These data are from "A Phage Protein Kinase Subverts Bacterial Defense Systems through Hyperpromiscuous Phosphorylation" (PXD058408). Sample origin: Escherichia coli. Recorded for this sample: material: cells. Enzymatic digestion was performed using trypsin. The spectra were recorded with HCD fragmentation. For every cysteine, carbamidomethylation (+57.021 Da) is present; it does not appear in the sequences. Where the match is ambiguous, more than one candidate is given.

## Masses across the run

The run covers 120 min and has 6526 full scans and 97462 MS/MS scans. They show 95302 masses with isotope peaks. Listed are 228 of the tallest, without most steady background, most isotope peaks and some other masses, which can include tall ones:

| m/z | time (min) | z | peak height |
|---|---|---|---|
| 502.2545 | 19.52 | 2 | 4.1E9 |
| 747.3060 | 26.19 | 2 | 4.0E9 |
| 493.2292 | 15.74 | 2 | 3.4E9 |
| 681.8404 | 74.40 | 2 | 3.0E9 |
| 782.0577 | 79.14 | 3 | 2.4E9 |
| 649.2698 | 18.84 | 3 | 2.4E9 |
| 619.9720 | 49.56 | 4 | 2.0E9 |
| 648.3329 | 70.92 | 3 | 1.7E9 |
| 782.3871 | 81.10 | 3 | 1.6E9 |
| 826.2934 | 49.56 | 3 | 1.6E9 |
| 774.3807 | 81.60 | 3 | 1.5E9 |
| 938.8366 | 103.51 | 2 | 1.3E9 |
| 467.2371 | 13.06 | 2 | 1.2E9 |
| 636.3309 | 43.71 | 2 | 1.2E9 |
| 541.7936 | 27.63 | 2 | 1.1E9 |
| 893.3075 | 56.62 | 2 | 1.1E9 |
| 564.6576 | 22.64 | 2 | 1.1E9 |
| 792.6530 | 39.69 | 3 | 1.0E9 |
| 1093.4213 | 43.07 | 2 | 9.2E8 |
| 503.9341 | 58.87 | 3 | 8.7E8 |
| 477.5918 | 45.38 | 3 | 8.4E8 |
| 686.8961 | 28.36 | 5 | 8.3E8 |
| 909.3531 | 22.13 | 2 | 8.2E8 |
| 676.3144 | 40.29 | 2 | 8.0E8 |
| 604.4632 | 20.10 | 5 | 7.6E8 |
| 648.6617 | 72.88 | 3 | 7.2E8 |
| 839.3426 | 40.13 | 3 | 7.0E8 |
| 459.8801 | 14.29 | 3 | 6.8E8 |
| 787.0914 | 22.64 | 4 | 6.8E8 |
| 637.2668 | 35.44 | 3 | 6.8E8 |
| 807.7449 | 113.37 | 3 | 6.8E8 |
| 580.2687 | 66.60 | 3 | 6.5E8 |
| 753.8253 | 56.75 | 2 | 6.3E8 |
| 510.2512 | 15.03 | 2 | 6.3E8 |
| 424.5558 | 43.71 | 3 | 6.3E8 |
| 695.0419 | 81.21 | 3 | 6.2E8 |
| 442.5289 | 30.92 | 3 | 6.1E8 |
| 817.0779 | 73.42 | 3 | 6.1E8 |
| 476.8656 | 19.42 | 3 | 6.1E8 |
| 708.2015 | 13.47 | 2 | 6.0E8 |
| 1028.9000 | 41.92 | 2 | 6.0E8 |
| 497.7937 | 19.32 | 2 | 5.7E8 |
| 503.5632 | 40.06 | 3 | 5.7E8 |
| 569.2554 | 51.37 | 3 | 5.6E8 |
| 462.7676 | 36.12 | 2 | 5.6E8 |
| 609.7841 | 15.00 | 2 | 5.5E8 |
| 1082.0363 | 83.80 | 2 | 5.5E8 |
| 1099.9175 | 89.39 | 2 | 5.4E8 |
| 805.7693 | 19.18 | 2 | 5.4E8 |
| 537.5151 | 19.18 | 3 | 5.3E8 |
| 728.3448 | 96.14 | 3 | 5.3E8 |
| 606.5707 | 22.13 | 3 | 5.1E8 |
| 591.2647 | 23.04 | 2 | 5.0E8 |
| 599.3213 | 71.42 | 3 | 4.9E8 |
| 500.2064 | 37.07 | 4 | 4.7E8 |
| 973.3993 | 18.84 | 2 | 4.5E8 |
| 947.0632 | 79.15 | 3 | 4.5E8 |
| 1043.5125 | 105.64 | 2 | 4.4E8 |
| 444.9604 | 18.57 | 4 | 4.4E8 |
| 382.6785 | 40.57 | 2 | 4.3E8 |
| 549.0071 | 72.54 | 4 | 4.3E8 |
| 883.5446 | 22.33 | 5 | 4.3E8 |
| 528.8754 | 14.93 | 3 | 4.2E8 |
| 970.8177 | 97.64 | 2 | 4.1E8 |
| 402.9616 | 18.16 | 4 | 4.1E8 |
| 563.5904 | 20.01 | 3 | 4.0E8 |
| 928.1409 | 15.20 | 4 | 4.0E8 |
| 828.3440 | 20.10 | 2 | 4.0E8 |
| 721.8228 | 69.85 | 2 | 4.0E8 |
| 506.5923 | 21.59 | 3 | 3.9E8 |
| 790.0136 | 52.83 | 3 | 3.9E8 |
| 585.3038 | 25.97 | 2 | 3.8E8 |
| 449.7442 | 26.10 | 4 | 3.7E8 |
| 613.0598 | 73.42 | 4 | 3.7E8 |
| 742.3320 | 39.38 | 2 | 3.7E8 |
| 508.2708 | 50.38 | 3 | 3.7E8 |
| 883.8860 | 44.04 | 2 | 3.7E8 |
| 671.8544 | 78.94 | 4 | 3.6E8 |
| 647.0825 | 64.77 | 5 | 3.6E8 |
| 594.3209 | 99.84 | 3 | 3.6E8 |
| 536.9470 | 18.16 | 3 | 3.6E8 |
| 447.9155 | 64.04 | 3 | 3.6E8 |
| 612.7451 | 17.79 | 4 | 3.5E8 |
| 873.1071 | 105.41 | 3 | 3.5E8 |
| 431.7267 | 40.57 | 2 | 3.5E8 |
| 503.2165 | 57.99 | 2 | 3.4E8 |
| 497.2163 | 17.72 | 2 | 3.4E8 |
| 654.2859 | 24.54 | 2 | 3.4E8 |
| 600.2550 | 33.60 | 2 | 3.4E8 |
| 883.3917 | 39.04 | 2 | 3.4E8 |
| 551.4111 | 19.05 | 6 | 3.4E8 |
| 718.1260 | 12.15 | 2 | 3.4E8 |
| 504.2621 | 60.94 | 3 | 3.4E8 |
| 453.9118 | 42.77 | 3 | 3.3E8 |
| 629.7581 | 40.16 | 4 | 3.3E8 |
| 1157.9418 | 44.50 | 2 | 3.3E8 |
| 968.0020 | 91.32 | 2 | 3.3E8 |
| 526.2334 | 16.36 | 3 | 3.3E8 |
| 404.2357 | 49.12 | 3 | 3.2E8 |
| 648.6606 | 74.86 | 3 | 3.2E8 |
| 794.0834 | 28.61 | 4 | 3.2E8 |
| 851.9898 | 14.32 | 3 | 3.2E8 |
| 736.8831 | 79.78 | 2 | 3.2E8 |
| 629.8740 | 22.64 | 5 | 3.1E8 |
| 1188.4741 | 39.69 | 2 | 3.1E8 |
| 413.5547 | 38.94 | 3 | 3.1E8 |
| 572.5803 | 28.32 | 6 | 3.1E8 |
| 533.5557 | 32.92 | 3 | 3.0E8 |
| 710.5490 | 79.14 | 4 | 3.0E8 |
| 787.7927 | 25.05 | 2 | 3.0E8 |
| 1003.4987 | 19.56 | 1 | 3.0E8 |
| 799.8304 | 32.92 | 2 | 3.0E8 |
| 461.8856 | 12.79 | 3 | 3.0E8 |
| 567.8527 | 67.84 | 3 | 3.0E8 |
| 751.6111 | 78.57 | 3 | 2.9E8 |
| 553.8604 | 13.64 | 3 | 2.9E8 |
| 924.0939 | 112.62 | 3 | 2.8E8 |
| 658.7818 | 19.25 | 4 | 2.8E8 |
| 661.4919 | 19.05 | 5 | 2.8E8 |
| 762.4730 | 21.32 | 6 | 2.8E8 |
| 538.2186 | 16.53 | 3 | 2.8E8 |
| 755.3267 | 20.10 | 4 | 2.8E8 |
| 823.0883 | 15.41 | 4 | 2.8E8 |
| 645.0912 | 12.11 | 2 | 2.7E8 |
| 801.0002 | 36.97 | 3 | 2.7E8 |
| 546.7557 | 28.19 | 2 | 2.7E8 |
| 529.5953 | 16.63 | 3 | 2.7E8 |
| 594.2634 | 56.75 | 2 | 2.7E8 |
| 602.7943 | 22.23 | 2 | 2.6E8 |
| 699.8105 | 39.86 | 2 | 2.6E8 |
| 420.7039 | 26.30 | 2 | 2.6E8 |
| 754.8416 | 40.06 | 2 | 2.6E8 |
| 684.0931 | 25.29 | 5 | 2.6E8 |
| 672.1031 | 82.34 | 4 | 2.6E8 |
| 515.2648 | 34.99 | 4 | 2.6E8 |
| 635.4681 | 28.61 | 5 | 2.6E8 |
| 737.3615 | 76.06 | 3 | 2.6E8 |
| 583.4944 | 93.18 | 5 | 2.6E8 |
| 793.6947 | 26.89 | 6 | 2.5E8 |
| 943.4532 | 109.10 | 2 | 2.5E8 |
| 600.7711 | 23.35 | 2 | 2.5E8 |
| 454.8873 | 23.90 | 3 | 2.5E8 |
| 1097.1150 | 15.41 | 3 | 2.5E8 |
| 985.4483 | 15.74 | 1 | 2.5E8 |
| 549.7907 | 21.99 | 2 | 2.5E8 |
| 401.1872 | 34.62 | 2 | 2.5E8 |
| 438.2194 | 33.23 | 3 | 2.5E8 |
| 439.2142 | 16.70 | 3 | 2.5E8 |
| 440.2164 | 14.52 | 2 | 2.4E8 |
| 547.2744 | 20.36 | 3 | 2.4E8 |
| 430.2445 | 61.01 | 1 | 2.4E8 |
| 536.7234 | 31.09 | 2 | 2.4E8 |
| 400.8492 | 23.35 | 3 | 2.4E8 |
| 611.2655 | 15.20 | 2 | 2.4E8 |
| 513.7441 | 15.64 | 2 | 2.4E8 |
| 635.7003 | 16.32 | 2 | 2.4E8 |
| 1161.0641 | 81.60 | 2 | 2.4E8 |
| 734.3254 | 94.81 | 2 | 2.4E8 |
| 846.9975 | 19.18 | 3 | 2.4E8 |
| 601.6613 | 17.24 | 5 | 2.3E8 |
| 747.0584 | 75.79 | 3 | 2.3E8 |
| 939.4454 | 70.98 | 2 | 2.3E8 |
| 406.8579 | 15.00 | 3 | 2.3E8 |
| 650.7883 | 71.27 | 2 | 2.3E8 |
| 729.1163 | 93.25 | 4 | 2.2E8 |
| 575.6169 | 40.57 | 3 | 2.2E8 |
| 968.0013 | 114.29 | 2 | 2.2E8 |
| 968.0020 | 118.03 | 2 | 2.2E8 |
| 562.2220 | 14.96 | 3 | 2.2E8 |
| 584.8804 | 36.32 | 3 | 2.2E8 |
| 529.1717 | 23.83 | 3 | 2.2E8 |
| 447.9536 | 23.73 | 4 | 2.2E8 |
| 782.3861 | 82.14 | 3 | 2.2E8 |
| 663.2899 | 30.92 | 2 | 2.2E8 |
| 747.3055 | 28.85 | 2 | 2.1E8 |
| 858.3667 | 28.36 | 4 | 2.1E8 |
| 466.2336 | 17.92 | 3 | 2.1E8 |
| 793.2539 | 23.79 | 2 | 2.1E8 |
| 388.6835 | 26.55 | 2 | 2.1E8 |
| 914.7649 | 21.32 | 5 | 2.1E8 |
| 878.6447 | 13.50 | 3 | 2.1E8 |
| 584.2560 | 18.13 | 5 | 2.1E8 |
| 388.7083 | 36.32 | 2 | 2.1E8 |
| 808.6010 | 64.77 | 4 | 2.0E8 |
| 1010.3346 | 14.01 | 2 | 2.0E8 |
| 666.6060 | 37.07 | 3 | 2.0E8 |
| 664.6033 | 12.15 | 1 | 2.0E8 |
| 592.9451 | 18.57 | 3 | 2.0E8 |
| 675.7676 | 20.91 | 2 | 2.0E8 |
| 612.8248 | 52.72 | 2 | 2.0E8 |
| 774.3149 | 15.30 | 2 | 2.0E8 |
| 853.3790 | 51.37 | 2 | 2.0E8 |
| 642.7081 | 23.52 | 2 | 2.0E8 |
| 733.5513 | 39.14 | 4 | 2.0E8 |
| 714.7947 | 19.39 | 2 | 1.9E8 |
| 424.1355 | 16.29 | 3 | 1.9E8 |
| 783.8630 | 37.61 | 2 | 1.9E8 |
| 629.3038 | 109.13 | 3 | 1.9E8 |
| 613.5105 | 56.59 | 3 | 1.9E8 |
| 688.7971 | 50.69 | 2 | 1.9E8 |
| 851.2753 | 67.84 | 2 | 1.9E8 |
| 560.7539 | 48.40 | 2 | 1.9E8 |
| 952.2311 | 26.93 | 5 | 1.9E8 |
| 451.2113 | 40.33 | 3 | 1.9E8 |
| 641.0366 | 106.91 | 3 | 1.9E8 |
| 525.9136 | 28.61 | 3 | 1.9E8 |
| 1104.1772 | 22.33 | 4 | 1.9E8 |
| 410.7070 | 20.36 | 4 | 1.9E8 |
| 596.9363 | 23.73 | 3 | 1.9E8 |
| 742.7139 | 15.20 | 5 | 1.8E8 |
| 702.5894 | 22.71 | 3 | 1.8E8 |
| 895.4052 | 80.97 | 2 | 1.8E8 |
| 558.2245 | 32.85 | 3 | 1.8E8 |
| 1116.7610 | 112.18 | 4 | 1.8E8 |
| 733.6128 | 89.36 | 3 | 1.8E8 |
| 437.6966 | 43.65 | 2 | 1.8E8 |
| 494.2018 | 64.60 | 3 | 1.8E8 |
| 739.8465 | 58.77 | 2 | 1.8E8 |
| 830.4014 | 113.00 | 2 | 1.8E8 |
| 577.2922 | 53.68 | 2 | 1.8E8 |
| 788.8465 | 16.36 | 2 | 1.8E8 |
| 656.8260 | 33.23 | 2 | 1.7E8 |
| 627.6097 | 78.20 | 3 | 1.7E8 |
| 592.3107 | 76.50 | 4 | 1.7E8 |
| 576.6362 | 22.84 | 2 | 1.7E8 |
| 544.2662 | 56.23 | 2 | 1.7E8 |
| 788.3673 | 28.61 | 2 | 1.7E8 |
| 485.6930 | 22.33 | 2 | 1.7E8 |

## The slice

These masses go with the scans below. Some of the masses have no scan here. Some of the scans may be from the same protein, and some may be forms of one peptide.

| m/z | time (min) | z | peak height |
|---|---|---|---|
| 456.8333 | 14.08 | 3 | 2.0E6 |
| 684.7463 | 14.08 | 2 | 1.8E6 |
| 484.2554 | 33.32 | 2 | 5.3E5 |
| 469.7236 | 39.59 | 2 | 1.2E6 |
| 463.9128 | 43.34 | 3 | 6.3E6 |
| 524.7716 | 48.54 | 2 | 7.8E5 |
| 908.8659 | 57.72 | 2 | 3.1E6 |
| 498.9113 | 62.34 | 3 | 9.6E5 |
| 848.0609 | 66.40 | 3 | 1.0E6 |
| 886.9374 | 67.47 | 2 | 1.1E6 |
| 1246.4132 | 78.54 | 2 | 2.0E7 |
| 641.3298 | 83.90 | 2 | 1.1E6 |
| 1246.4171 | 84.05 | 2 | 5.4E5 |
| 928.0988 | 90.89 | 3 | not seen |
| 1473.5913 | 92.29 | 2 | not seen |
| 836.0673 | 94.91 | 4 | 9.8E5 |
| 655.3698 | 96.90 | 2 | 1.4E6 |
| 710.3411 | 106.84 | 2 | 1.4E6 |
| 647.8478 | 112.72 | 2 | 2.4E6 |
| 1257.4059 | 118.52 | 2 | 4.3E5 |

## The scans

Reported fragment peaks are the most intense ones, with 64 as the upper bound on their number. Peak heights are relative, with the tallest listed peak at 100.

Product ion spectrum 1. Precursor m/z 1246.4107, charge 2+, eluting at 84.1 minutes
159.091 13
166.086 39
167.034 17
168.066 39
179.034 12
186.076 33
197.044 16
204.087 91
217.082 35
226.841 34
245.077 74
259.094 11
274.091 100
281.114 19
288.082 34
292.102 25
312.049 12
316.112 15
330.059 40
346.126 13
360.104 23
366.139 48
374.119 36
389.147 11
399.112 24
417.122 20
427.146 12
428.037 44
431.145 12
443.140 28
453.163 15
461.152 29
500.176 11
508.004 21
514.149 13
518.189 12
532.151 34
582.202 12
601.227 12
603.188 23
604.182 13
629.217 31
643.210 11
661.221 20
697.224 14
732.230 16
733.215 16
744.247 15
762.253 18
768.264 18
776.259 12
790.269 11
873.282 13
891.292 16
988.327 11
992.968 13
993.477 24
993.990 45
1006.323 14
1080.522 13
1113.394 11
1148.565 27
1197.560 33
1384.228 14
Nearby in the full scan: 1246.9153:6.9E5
Interpretation: DEESWDEDDEESEEADEDGDF [very high, 99%]
Peak identities: 159.091 imm(W) | 166.086 y1+ | 217.082 a2+ | 245.077 b2+ | 281.114 y2+ | 288.082 int(DGD) | 316.112 int(EAD) | 346.126 a3+ | 360.104 int(DED) | 374.119 b3+ | 389.147 int(SWD) | 417.122 int(DEDG) | 443.140 b4-H2O+ | 453.163 y4+ | 461.152 b4+ | 518.189 int(ESWD) | 582.202 y5+ | 629.217 b5-H2O+ | 697.224 y6+ | 744.247 b6-H2O+ | 762.253 b6+ | 768.264 y7+ | 873.282 b7-H2O+ | 891.292 b7+ | 988.327 b8-H2O+ | 1006.323 b8+ | 1113.394 y10+

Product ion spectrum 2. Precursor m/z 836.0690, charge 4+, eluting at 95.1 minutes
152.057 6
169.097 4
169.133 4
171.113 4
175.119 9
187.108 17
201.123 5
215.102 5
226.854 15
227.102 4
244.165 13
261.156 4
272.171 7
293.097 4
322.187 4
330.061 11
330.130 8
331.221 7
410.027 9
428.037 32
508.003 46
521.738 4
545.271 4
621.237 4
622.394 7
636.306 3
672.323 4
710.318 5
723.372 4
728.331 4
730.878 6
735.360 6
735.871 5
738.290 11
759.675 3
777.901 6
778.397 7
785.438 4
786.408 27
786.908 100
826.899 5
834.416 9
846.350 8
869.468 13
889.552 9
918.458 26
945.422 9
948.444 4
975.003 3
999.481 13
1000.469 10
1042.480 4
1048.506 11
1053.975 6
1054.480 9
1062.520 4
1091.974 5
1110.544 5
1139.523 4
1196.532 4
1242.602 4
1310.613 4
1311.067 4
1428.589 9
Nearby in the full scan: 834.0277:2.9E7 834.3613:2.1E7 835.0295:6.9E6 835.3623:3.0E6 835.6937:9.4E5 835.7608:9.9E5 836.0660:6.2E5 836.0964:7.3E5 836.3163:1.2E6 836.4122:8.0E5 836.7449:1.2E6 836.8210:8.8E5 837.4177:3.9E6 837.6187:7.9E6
Interpretation: none found

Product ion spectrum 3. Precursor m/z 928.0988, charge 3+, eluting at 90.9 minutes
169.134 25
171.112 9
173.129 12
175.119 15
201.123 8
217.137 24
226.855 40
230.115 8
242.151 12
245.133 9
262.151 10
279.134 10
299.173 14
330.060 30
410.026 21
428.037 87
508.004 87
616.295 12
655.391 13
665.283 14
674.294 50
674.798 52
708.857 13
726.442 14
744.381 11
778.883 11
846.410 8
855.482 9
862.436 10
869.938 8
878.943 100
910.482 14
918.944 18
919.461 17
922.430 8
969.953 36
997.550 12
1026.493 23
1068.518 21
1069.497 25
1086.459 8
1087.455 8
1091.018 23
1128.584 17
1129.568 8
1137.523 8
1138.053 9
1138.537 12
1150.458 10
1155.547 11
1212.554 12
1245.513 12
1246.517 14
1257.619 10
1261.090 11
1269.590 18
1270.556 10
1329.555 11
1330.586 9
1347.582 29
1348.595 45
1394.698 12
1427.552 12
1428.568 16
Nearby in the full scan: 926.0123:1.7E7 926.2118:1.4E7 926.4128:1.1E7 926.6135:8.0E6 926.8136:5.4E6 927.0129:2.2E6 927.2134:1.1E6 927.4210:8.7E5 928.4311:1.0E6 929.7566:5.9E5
Interpretation: LMNNEEISEEAQHEMAAEAGINPVR [very high, 99%]
Protein: Uncharacterized protein YmjA (ymjA, P0ACV8)
Peak identities: 175.119 y1+ | 217.137 a2+ | 242.151 int(AGI) | 245.133 b2+ | 655.391 y6+ | 855.482 y8+ | 922.430 p-NH3+++ | 969.953 y18++ | 997.550 y10+ | 1026.493 y19++ | 1091.018 y20++ | 1128.584 y11+ | 1155.547 y21++ | 1212.554 y22++ | 1246.517 b23-NH3++ | 1257.619 y12+ | 1261.090 y23-NH3++ | 1269.590 y23++ | 1394.698 y13+

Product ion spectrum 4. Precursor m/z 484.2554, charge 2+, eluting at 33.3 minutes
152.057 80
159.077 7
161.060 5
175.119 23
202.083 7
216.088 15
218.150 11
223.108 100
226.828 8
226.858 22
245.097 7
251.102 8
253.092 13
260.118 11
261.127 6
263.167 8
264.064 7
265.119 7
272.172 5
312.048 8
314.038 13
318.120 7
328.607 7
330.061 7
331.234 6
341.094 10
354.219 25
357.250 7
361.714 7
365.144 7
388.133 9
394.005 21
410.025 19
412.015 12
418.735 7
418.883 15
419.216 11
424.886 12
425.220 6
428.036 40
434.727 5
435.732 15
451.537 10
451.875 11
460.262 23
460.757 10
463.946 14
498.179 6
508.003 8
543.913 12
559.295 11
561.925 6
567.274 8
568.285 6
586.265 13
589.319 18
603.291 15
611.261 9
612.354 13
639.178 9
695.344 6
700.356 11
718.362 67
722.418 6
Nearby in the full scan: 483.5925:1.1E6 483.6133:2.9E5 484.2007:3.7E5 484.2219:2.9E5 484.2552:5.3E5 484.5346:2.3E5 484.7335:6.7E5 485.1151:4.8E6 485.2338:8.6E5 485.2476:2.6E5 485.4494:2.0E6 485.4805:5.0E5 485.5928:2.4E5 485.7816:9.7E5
Interpretation: MNHDIPLK [high, 90%]
Protein: Uncharacterized protein YmjA (ymjA, P0ACV8)
Peak identities: 357.250 y3+ | 361.714 y6++ | 418.735 y7++ | 498.179 b4+ | 611.261 b5+ | 722.418 y6+

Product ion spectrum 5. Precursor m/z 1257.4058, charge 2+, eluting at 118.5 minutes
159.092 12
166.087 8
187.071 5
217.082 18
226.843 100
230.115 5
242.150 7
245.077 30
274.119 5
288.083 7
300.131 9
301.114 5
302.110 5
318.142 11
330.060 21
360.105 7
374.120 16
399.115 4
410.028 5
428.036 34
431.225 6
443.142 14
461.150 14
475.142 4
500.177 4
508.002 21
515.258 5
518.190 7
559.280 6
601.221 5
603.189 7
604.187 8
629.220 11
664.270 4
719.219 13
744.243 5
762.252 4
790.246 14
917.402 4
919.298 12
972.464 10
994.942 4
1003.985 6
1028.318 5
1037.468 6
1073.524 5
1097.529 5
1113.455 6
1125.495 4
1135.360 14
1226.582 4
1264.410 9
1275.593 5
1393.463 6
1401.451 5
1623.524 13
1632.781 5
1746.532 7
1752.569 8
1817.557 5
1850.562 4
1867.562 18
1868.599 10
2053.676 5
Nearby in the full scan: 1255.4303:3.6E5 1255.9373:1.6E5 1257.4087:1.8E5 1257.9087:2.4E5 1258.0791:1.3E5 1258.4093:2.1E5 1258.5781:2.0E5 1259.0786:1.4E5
Relative to scan 1, this peptide measures about 21.99 Da heavier. The peaks in common include that scan's b2+, b3+, b4+, b6+ and y1+. Shifted by that mass: that scan's y4+ to 475.142, y5+ to 604.187, y6+ to 719.219, y7+ to 790.246, y10+ to 1135.360.
Interpretation: DEESWDEDDEESEEADEDGDF and a sodium ion in place of a proton (+21.982 Da), position not fixed by the fragments [high, 90%]
Peak identities: 159.092 imm(W) | 166.087 y1+ | 217.082 a2+ | 245.077 b2+ | 360.105 int(DED) | 374.120 b3+ | 443.142 b4-H2O+ | 461.150 b4+ | 475.142 y4+ | 518.190 int(ESWD) | 604.187 y5+ | 629.220 b5-H2O+ | 719.219 y6+ | 744.243 b6-H2O+ | 762.252 b6+ | 790.246 y7+ | 919.298 y8+ | 1135.360 y10+ | 1264.410 y11+ | 1393.463 y12+ | 1623.524 y14+ | 1752.569 y15+ | 1867.562 y16+ | 2053.676 y17+

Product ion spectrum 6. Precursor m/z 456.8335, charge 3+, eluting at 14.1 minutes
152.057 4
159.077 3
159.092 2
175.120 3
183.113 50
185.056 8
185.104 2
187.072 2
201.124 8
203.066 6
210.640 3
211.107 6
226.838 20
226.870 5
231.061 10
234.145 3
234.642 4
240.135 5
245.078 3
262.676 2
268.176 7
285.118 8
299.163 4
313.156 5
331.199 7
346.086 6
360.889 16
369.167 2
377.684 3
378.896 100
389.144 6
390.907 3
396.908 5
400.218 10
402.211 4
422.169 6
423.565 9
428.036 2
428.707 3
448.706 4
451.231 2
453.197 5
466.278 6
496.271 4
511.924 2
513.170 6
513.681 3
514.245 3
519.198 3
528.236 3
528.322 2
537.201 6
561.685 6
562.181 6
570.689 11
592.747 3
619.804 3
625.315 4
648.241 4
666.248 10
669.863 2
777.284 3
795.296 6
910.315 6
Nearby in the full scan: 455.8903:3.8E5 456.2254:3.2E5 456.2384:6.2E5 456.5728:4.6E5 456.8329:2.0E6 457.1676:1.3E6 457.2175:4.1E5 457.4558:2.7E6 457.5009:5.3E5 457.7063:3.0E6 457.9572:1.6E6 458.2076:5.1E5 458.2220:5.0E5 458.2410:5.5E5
Interpretation: EVDDDEEDHHE [very high, 99%]
Protein: Formate dehydrogenase, nitrate-inducible, iron-sulfur subunit (fdnH, P0AAJ3)
Peak identities: 201.124 a2+ | 211.107 b2-H2O+ | 285.118 y2+ | 389.144 y6-H2O++ | 513.170 y8++ | 519.198 y4-H2O+ | 537.201 y4+ | 561.685 y9-H2O++ | 570.689 y9++ | 648.241 y5-H2O+ | 666.248 y5+ | 777.284 y6-H2O+ | 795.296 y6+ | 910.315 y7+

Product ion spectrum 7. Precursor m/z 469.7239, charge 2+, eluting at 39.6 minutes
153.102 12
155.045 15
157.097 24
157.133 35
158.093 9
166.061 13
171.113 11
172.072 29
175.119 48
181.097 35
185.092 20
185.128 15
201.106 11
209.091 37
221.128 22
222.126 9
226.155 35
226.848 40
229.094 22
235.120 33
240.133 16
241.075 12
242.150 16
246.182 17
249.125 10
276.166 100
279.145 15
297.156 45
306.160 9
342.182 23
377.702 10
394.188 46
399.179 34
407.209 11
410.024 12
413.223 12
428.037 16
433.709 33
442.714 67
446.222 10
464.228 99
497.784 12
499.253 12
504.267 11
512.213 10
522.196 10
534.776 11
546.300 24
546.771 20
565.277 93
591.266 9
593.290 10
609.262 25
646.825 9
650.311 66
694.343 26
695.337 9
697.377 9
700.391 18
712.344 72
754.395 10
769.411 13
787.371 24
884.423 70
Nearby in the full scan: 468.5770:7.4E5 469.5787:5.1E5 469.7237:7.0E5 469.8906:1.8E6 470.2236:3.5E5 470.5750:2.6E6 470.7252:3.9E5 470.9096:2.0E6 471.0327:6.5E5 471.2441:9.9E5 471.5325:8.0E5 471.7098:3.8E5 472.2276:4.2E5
Interpretation: EPFTGTMR [very high, 99%]
Protein: tRNA-specific 2-thiouridylase MnmA (mnmA, P25745)
Peak identities: 158.093 y1-NH3+ | 175.119 y1+ | 209.091 b2-H2O+ | 306.160 y2+ | 407.209 y3+ | 446.222 y4-H2O+ | 464.228 y4+ | 565.277 y5+ | 712.344 y6+

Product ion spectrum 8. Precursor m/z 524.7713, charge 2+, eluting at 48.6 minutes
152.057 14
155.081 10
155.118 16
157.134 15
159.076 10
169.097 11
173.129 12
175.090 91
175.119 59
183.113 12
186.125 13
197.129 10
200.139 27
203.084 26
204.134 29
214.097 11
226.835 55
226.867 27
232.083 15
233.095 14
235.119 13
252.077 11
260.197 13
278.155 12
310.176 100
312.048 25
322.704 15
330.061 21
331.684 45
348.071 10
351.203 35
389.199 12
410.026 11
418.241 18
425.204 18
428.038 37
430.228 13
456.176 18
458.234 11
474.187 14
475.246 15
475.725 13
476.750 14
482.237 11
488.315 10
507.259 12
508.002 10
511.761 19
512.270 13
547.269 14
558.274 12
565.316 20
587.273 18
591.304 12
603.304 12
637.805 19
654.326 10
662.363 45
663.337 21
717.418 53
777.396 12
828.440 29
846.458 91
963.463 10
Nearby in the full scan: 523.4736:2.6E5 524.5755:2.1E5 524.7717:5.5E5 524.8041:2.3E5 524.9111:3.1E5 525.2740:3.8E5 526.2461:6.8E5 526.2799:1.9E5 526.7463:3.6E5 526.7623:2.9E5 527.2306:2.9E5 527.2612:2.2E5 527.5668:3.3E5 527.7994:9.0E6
Interpretation: AMETQDIIK [very high, 99%]
Protein: Formate dehydrogenase, nitrate-inducible, iron-sulfur subunit (fdnH, P0AAJ3)
Peak identities: 175.090 a2+ | 203.084 b2+ | 260.197 y2+ | 474.187 int(ETQD) | 488.315 y4+ | 717.418 y6+ | 828.440 y7-H2O+ | 846.458 y7+

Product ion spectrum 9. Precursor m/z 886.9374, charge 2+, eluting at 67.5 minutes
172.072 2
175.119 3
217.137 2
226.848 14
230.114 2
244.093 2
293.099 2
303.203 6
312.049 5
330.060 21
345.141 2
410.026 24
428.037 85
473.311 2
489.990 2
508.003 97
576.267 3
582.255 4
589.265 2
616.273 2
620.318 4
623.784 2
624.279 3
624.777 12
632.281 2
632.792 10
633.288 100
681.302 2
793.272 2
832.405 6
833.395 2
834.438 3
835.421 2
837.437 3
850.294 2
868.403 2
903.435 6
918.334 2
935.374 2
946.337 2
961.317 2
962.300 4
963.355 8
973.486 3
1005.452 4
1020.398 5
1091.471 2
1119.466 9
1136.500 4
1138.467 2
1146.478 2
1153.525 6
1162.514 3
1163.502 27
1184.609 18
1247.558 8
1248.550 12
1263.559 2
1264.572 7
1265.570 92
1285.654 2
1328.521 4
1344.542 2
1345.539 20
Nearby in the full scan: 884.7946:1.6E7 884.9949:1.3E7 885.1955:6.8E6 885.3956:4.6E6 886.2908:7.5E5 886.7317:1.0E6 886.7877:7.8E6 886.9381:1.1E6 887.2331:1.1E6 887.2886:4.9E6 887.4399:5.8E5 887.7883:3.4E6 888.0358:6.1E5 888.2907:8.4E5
Interpretation: MLNETPALAPDGQPYR [high, 90%]
Protein: Aldose 1-epimerase (galM, P0A9C3)
Peak identities: 175.119 y1+ | 217.137 a2+ | 589.265 b5+ | 620.318 y5+ | 832.405 y7+ | 903.435 y8+ | 1184.609 y11+ | 1285.654 y12+

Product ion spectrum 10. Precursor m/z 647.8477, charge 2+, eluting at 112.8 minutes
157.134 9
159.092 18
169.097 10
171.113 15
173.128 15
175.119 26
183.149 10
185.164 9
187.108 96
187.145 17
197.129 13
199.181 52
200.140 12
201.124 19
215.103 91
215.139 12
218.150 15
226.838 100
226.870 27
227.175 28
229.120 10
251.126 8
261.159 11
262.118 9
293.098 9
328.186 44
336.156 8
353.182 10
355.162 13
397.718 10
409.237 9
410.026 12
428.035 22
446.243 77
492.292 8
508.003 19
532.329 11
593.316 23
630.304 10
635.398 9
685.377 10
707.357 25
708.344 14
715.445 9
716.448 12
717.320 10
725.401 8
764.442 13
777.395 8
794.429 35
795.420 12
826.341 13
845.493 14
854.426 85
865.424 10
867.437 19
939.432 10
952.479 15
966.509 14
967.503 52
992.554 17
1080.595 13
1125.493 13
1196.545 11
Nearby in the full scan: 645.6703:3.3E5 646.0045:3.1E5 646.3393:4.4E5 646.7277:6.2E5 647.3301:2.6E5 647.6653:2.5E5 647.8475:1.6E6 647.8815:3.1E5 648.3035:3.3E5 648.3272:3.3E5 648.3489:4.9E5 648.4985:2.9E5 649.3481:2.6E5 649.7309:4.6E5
Interpretation: DVLIFNFPMAK [very high, 99%]
Protein: Beta-1,6-galactofuranosyltransferase WbbI (wbbI, P37749)
Peak identities: 187.108 a2+ | 200.140 y2-H2O+ | 201.124 y2-NH3+ | 215.103 b2+ | 218.150 y2+ | 328.186 b3+ | 446.243 y4+ | 593.316 y5+ | 707.357 y6+ | 854.426 y7+ | 967.503 y8+ | 1080.595 y9+

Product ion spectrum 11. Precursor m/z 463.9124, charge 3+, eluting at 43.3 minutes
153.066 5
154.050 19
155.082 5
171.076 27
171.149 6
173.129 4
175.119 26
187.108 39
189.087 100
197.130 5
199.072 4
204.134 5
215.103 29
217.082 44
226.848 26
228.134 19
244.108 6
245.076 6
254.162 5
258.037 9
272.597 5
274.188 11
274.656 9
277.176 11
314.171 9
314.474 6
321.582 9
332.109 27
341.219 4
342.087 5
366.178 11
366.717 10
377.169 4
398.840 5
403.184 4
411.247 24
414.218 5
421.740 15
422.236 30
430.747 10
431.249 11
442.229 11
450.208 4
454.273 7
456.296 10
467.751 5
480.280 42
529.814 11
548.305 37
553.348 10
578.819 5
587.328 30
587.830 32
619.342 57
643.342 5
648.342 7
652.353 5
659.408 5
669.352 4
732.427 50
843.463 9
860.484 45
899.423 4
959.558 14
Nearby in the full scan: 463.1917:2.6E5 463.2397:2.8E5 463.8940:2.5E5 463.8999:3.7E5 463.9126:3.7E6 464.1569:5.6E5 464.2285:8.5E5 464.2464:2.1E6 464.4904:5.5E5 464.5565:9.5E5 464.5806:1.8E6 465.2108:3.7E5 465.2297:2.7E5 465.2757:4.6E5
Interpretation: SEDVVQLAHHVR [very high, 99%]
Protein: UDP-N-acetylenolpyruvoylglucosamine reductase (murB, Q8X711)
Peak identities: 175.119 y1+ | 187.108 int(DV-CO) | 189.087 a2+ | 199.072 b2-H2O+ | 215.103 int(DV) | 217.082 b2+ | 228.134 int(VQ) | 245.076 int(ED) | 274.188 y2+ | 274.656 y4++ | 314.171 int(DVV) | 332.109 b3+ | 341.219 int(VQL) | 366.717 y6++ | 411.247 y3+ | 422.236 y7-NH3++ | 430.747 y7++ | 442.229 int(DVVQ) | 480.280 y8++ | 529.814 y9++ | 548.305 y4+ | 578.819 y10-NH3++ | 587.328 y10++ | 587.830 y10++ isotope | 619.342 y5+ | 643.342 y11-NH3++ | 732.427 y6+ | 843.463 y7-NH3+ | 860.484 y7+ | 959.558 y8+

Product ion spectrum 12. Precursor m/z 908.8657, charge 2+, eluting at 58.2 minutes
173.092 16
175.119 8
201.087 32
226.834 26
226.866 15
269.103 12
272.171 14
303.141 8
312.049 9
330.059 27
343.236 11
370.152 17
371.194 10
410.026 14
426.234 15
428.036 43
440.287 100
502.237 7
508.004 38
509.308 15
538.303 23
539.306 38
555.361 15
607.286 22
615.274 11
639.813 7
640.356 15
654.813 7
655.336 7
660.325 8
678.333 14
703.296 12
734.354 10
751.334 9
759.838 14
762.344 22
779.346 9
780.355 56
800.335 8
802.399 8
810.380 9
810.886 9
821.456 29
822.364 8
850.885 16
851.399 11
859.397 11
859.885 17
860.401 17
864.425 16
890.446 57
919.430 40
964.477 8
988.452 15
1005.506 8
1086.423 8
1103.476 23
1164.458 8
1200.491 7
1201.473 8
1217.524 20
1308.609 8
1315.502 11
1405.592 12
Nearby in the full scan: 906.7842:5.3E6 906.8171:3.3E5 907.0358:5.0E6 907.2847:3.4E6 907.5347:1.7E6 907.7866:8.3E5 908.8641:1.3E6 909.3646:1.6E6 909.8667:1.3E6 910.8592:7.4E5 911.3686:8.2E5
Interpretation: no reliable match

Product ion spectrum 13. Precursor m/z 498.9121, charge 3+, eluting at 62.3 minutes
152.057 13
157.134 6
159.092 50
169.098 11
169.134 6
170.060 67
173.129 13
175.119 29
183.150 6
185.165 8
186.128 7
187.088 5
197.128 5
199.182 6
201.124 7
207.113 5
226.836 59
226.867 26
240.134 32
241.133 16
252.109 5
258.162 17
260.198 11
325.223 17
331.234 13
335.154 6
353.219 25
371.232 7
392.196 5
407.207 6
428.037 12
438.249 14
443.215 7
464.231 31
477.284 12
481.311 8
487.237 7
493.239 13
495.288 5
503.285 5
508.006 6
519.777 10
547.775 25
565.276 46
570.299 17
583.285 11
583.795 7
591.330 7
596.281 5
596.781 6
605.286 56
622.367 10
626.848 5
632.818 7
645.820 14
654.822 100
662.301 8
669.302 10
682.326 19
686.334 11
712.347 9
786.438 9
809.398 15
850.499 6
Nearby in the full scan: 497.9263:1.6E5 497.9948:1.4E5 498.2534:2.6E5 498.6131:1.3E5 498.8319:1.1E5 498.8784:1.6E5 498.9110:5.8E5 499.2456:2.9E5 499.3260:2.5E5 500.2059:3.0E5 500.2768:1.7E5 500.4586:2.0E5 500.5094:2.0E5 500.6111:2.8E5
Compared with scan 7, this peptide measures about 556.28 Da heavier. Shared peaks include scan 7's y1+, y3+, y4+, y5+ and y6+.
Interpretation: WVDREPFTGTMR [very high, 99%]
Protein: tRNA-specific 2-thiouridylase MnmA (mnmA, P25745)
Peak identities: 159.092 imm(W) | 175.119 y1+ | 258.162 a2+ | 335.154 b5-NH3++ | 392.196 b6++ | 407.207 y3+ | 464.231 y4+ | 493.239 p-NH3+++ | 547.775 y9++ | 565.276 y5+ | 596.281 y10-H2O++ | 596.781 y10-NH3++ | 605.286 y10++ | 645.820 y11-H2O++ | 654.822 y11++ | 669.302 b5-NH3+ | 686.334 b5+ | 712.347 y6+ | 809.398 y7+

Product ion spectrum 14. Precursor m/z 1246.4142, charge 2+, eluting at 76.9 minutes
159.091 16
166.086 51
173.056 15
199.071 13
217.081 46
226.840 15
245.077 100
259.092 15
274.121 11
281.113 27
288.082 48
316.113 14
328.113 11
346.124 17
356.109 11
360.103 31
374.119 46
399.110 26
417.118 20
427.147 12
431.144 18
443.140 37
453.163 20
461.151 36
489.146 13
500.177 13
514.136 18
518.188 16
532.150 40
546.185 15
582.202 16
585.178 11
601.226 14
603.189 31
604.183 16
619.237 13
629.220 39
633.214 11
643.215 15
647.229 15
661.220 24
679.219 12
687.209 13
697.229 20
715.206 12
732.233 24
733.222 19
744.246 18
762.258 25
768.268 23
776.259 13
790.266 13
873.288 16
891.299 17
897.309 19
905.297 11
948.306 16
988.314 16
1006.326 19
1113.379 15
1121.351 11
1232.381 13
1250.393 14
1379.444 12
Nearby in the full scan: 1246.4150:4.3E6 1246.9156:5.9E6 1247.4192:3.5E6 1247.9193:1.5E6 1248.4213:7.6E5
The same precursor as scan 1, but 7 min earlier. Recurring here: that scan's b8+, y1+, y2+, y4+, y5+, y6+, y7+ and y10+.
Interpretation: DEESWDEDDEESEEADEDGDF [very high, 99%]
Peak identities: 159.091 imm(W) | 166.086 y1+ | 173.056 int(DG) | 217.081 a2+ | 245.077 b2+ | 259.092 int(EE) | 281.113 y2+ | 288.082 int(DGD) | 316.113 int(EAD) | 346.124 a3+ | 356.109 b3-H2O+ | 360.103 int(DED) | 374.119 b3+ | 443.140 b4-H2O+ | 453.163 y4+ | 461.151 b4+ | 489.146 int(EDDE) | 518.188 int(ESWD) | 546.185 int(WDED) | 582.202 y5+ | 619.237 a5+ | 629.220 b5-H2O+ | 647.229 b5+ | 679.219 y6-H2O+ | 697.229 y6+ | 744.246 b6-H2O+ | 762.258 b6+ | 768.268 y7+ | 873.288 b7-H2O+ | 891.299 b7+ | 897.309 y8+ | 988.314 b8-H2O+ | 1006.326 b8+ | 1113.379 y10+ | 1121.351 b9+ | 1232.381 b10-H2O+ | 1250.393 b10+ | 1379.444 b11+

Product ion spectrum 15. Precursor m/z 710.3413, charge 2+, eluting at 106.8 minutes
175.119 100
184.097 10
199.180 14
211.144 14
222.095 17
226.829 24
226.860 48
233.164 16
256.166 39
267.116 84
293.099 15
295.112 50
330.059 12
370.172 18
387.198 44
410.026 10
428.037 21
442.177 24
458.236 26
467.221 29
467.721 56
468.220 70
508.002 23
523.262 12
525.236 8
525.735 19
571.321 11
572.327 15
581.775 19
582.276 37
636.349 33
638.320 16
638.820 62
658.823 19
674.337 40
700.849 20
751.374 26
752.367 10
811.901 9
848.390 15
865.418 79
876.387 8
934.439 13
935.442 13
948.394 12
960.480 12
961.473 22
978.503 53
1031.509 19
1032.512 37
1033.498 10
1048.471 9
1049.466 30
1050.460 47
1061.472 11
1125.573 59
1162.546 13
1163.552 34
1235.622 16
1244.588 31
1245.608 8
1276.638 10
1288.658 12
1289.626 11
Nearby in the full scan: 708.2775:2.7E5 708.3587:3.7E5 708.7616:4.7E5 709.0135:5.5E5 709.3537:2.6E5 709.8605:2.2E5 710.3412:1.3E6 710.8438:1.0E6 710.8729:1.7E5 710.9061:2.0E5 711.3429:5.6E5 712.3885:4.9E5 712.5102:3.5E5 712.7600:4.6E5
Interpretation: MYFLNDLNFSR [very high, 99%]
Protein: Beta-1,6-galactofuranosyltransferase WbbI (wbbI, P37749)
Peak identities: 175.119 y1+ | 267.116 a2+ | 295.112 b2+ | 442.177 b3+ | 523.262 y4+ | 636.349 y5+ | 751.374 y6+ | 848.390 y7-NH3+ | 865.418 y7+ | 960.480 y8-H2O+ | 961.473 y8-NH3+ | 978.503 y8+ | 1125.573 y9+

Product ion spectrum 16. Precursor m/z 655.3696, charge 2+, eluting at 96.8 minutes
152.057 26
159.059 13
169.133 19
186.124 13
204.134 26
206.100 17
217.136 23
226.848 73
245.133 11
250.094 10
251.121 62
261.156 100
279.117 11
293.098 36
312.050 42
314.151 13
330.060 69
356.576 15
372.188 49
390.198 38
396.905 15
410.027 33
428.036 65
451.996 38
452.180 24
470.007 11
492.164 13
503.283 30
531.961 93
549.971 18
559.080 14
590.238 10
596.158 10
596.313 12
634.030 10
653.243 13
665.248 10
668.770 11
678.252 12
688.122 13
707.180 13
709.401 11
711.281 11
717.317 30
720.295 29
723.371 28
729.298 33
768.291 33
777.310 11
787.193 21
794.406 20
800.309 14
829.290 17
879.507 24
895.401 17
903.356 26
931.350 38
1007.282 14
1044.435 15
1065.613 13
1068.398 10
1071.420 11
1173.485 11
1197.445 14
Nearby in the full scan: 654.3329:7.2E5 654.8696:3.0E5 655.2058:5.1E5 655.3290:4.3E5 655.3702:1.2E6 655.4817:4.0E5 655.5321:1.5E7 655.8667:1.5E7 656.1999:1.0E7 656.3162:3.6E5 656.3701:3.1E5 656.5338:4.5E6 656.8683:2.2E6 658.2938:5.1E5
Interpretation: LMSVGLIAQQLH [low, 60%]
Protein: tRNA-specific 2-thiouridylase MnmA (mnmA, P25745), if the peptide is right
Peak identities: 217.136 a2+ | 245.133 b2+ | 314.151 b3-H2O+ | 596.313 y5+ | 709.401 y6+ | 879.507 y8+ | 1065.613 y10+

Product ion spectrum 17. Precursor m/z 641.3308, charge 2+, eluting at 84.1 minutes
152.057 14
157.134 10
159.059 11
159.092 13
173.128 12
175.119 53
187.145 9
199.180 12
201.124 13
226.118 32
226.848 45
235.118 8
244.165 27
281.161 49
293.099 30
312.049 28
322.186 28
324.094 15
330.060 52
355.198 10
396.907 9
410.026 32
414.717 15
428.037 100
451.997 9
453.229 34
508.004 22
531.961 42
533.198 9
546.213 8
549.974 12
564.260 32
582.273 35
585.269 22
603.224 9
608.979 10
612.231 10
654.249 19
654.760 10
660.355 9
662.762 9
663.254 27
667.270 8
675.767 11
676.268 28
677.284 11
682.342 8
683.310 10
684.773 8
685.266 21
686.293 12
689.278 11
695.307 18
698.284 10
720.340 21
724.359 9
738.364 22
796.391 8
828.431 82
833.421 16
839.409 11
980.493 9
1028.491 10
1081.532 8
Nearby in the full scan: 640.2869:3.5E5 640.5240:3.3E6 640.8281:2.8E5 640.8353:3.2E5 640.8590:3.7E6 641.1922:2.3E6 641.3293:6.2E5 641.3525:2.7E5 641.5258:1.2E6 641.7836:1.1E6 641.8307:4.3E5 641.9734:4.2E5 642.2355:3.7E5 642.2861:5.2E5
Interpretation: LSTFLCGLENK [high, 90%]
Protein: Beta-1,6-galactofuranosyltransferase WbbI (wbbI, P37749)
Peak identities: 173.128 a2+ | 201.124 b2+ | 720.340 y6+ | 833.421 y7+ | 980.493 y8+ | 1081.532 y9+

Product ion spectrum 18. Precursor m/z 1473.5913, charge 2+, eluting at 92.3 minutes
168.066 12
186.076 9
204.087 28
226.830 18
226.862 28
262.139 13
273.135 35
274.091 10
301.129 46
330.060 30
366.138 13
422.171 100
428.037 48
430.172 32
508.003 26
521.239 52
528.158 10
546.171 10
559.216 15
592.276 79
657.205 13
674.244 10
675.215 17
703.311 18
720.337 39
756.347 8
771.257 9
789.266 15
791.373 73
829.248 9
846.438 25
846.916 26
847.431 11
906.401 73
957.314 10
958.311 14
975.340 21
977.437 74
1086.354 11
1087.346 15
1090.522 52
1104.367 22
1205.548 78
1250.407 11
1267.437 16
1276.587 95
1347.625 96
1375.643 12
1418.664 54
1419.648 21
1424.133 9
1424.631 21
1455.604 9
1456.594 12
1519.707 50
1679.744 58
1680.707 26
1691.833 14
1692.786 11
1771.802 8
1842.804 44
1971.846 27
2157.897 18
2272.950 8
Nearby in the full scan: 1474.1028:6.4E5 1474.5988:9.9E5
Interpretation: NWEEDDGEEYCTAAADLADAQAVCDK [very high, 99%]
Protein: tRNA-specific 2-thiouridylase MnmA (mnmA, P25745)
Peak identities: 262.139 y2+ | 273.135 a2+ | 301.129 b2+ | 422.171 y3+ | 430.172 b3+ | 521.239 y4+ | 559.216 b4+ | 592.276 y5+ | 674.244 b5+ | 703.311 y6-NH3+ | 720.337 y6+ | 771.257 b6-H2O+ | 789.266 b6+ | 791.373 y7+ | 906.401 y8+ | 958.311 b8-NH3+ | 975.340 b8+ | 977.437 y9+ | 1087.346 b9-NH3+ | 1090.522 y10+ | 1104.367 b9+ | 1205.548 y11+ | 1250.407 b10-NH3+ | 1267.437 b10+ | 1276.587 y12+ | 1347.625 y13+ | 1418.664 y14+ | 1519.707 y15+ | 1679.744 y16+ | 1842.804 y17+ | 1971.846 y18+ | 2157.897 y20+ | 2272.950 y21+

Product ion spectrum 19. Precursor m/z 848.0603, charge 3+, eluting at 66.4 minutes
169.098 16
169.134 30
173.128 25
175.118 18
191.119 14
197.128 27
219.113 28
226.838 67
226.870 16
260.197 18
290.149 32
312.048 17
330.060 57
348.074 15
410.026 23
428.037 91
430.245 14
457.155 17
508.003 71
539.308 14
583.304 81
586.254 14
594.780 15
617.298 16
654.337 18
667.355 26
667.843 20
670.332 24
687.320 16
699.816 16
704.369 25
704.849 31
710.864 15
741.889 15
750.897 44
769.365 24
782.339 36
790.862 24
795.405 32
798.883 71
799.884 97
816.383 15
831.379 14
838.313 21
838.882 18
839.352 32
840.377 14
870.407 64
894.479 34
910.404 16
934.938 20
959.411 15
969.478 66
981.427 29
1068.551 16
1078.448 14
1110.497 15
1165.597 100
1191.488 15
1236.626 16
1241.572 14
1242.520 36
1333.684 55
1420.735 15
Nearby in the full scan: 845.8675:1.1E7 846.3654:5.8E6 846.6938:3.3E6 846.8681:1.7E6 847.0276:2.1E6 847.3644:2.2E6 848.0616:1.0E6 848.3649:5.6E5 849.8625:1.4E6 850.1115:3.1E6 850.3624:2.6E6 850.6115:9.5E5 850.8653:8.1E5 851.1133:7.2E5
Interpretation: DTGPNTGGMGAYSPAPVVTDDVHQR [very high, 99%]
Protein: Phosphoribosylamine--glycine ligase (purD, Q8X612)
Peak identities: 175.118 y1+ | 539.308 y4+ | 583.304 y10++ | 586.254 b6+ | 654.337 y5+ | 667.355 y12++ | 710.864 y13++ | 769.365 y6+ | 870.407 y7+ | 969.478 y8+ | 1068.551 y9+ | 1165.597 y10+ | 1191.488 b13-H2O+ | 1236.626 y11+ | 1333.684 y12+ | 1420.735 y13+

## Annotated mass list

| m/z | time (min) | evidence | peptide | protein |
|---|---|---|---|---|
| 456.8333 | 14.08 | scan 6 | EVDDDEEDHHE | fdnH |
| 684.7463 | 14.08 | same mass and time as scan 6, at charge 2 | EVDDDEEDHHE | fdnH |
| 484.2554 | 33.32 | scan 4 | MNHDIPLK | ymjA |
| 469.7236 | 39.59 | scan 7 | EPFTGTMR | mnmA |
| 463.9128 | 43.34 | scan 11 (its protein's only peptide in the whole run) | SEDVVQLAHHVR | murB (rests on one peptide) |
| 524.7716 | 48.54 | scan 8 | AMETQDIIK | fdnH |
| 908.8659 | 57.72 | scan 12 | unknown | - |
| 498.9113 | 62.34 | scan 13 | WVDREPFTGTMR | mnmA |
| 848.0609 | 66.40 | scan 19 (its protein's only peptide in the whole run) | DTGPNTGGMGAYSPAPVVTDDVHQR | purD (rests on one peptide) |
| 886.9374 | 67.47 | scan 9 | MLNETPALAPDGQPYR | galM |
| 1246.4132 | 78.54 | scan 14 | DEESWDEDDEESEEADEDGDF | - |
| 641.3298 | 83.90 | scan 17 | LSTFLCGLENK | wbbI |
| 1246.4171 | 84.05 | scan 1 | DEESWDEDDEESEEADEDGDF | - |
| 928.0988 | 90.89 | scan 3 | LMNNEEISEEAQHEMAAEAGINPVR | ymjA |
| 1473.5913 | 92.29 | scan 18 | NWEEDDGEEYCTAAADLADAQAVCDK | mnmA |
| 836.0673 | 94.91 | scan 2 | unknown | - |
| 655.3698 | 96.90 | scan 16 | LMSVGLIAQQLH (uncertain) | mnmA, if the peptide is right |
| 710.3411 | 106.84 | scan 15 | MYFLNDLNFSR | wbbI |
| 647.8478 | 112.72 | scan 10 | DVLIFNFPMAK | wbbI |
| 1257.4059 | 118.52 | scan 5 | DEESWDEDDEESEEADEDGDF and a sodium ion in place of a proton (+21.982 Da), position not fixed by the fragments | - |

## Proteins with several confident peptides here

- Scans 3 and 4: 2 peptides of Uncharacterized protein YmjA (ymjA, P0ACV8). These scans cover residues 1-8 and 43-67 of its 81 residues.
- Scans 6 and 8: 2 peptides of Formate dehydrogenase, nitrate-inducible, iron-sulfur subunit (fdnH, P0AAJ3). These scans cover residues 2-10 and 284-294 of its 294 residues.
- Scans 7, 13 and 18: 3 peptides of tRNA-specific 2-thiouridylase MnmA (mnmA, P25745). These scans cover residues 39-64 and 294-305 of its 368 residues. Scan 16 may belong here too.
- Scans 10, 15 and 17: 3 peptides of Beta-1,6-galactofuranosyltransferase WbbI (wbbI, P37749). These scans cover residues 1-11 and 53-74 of its 330 residues.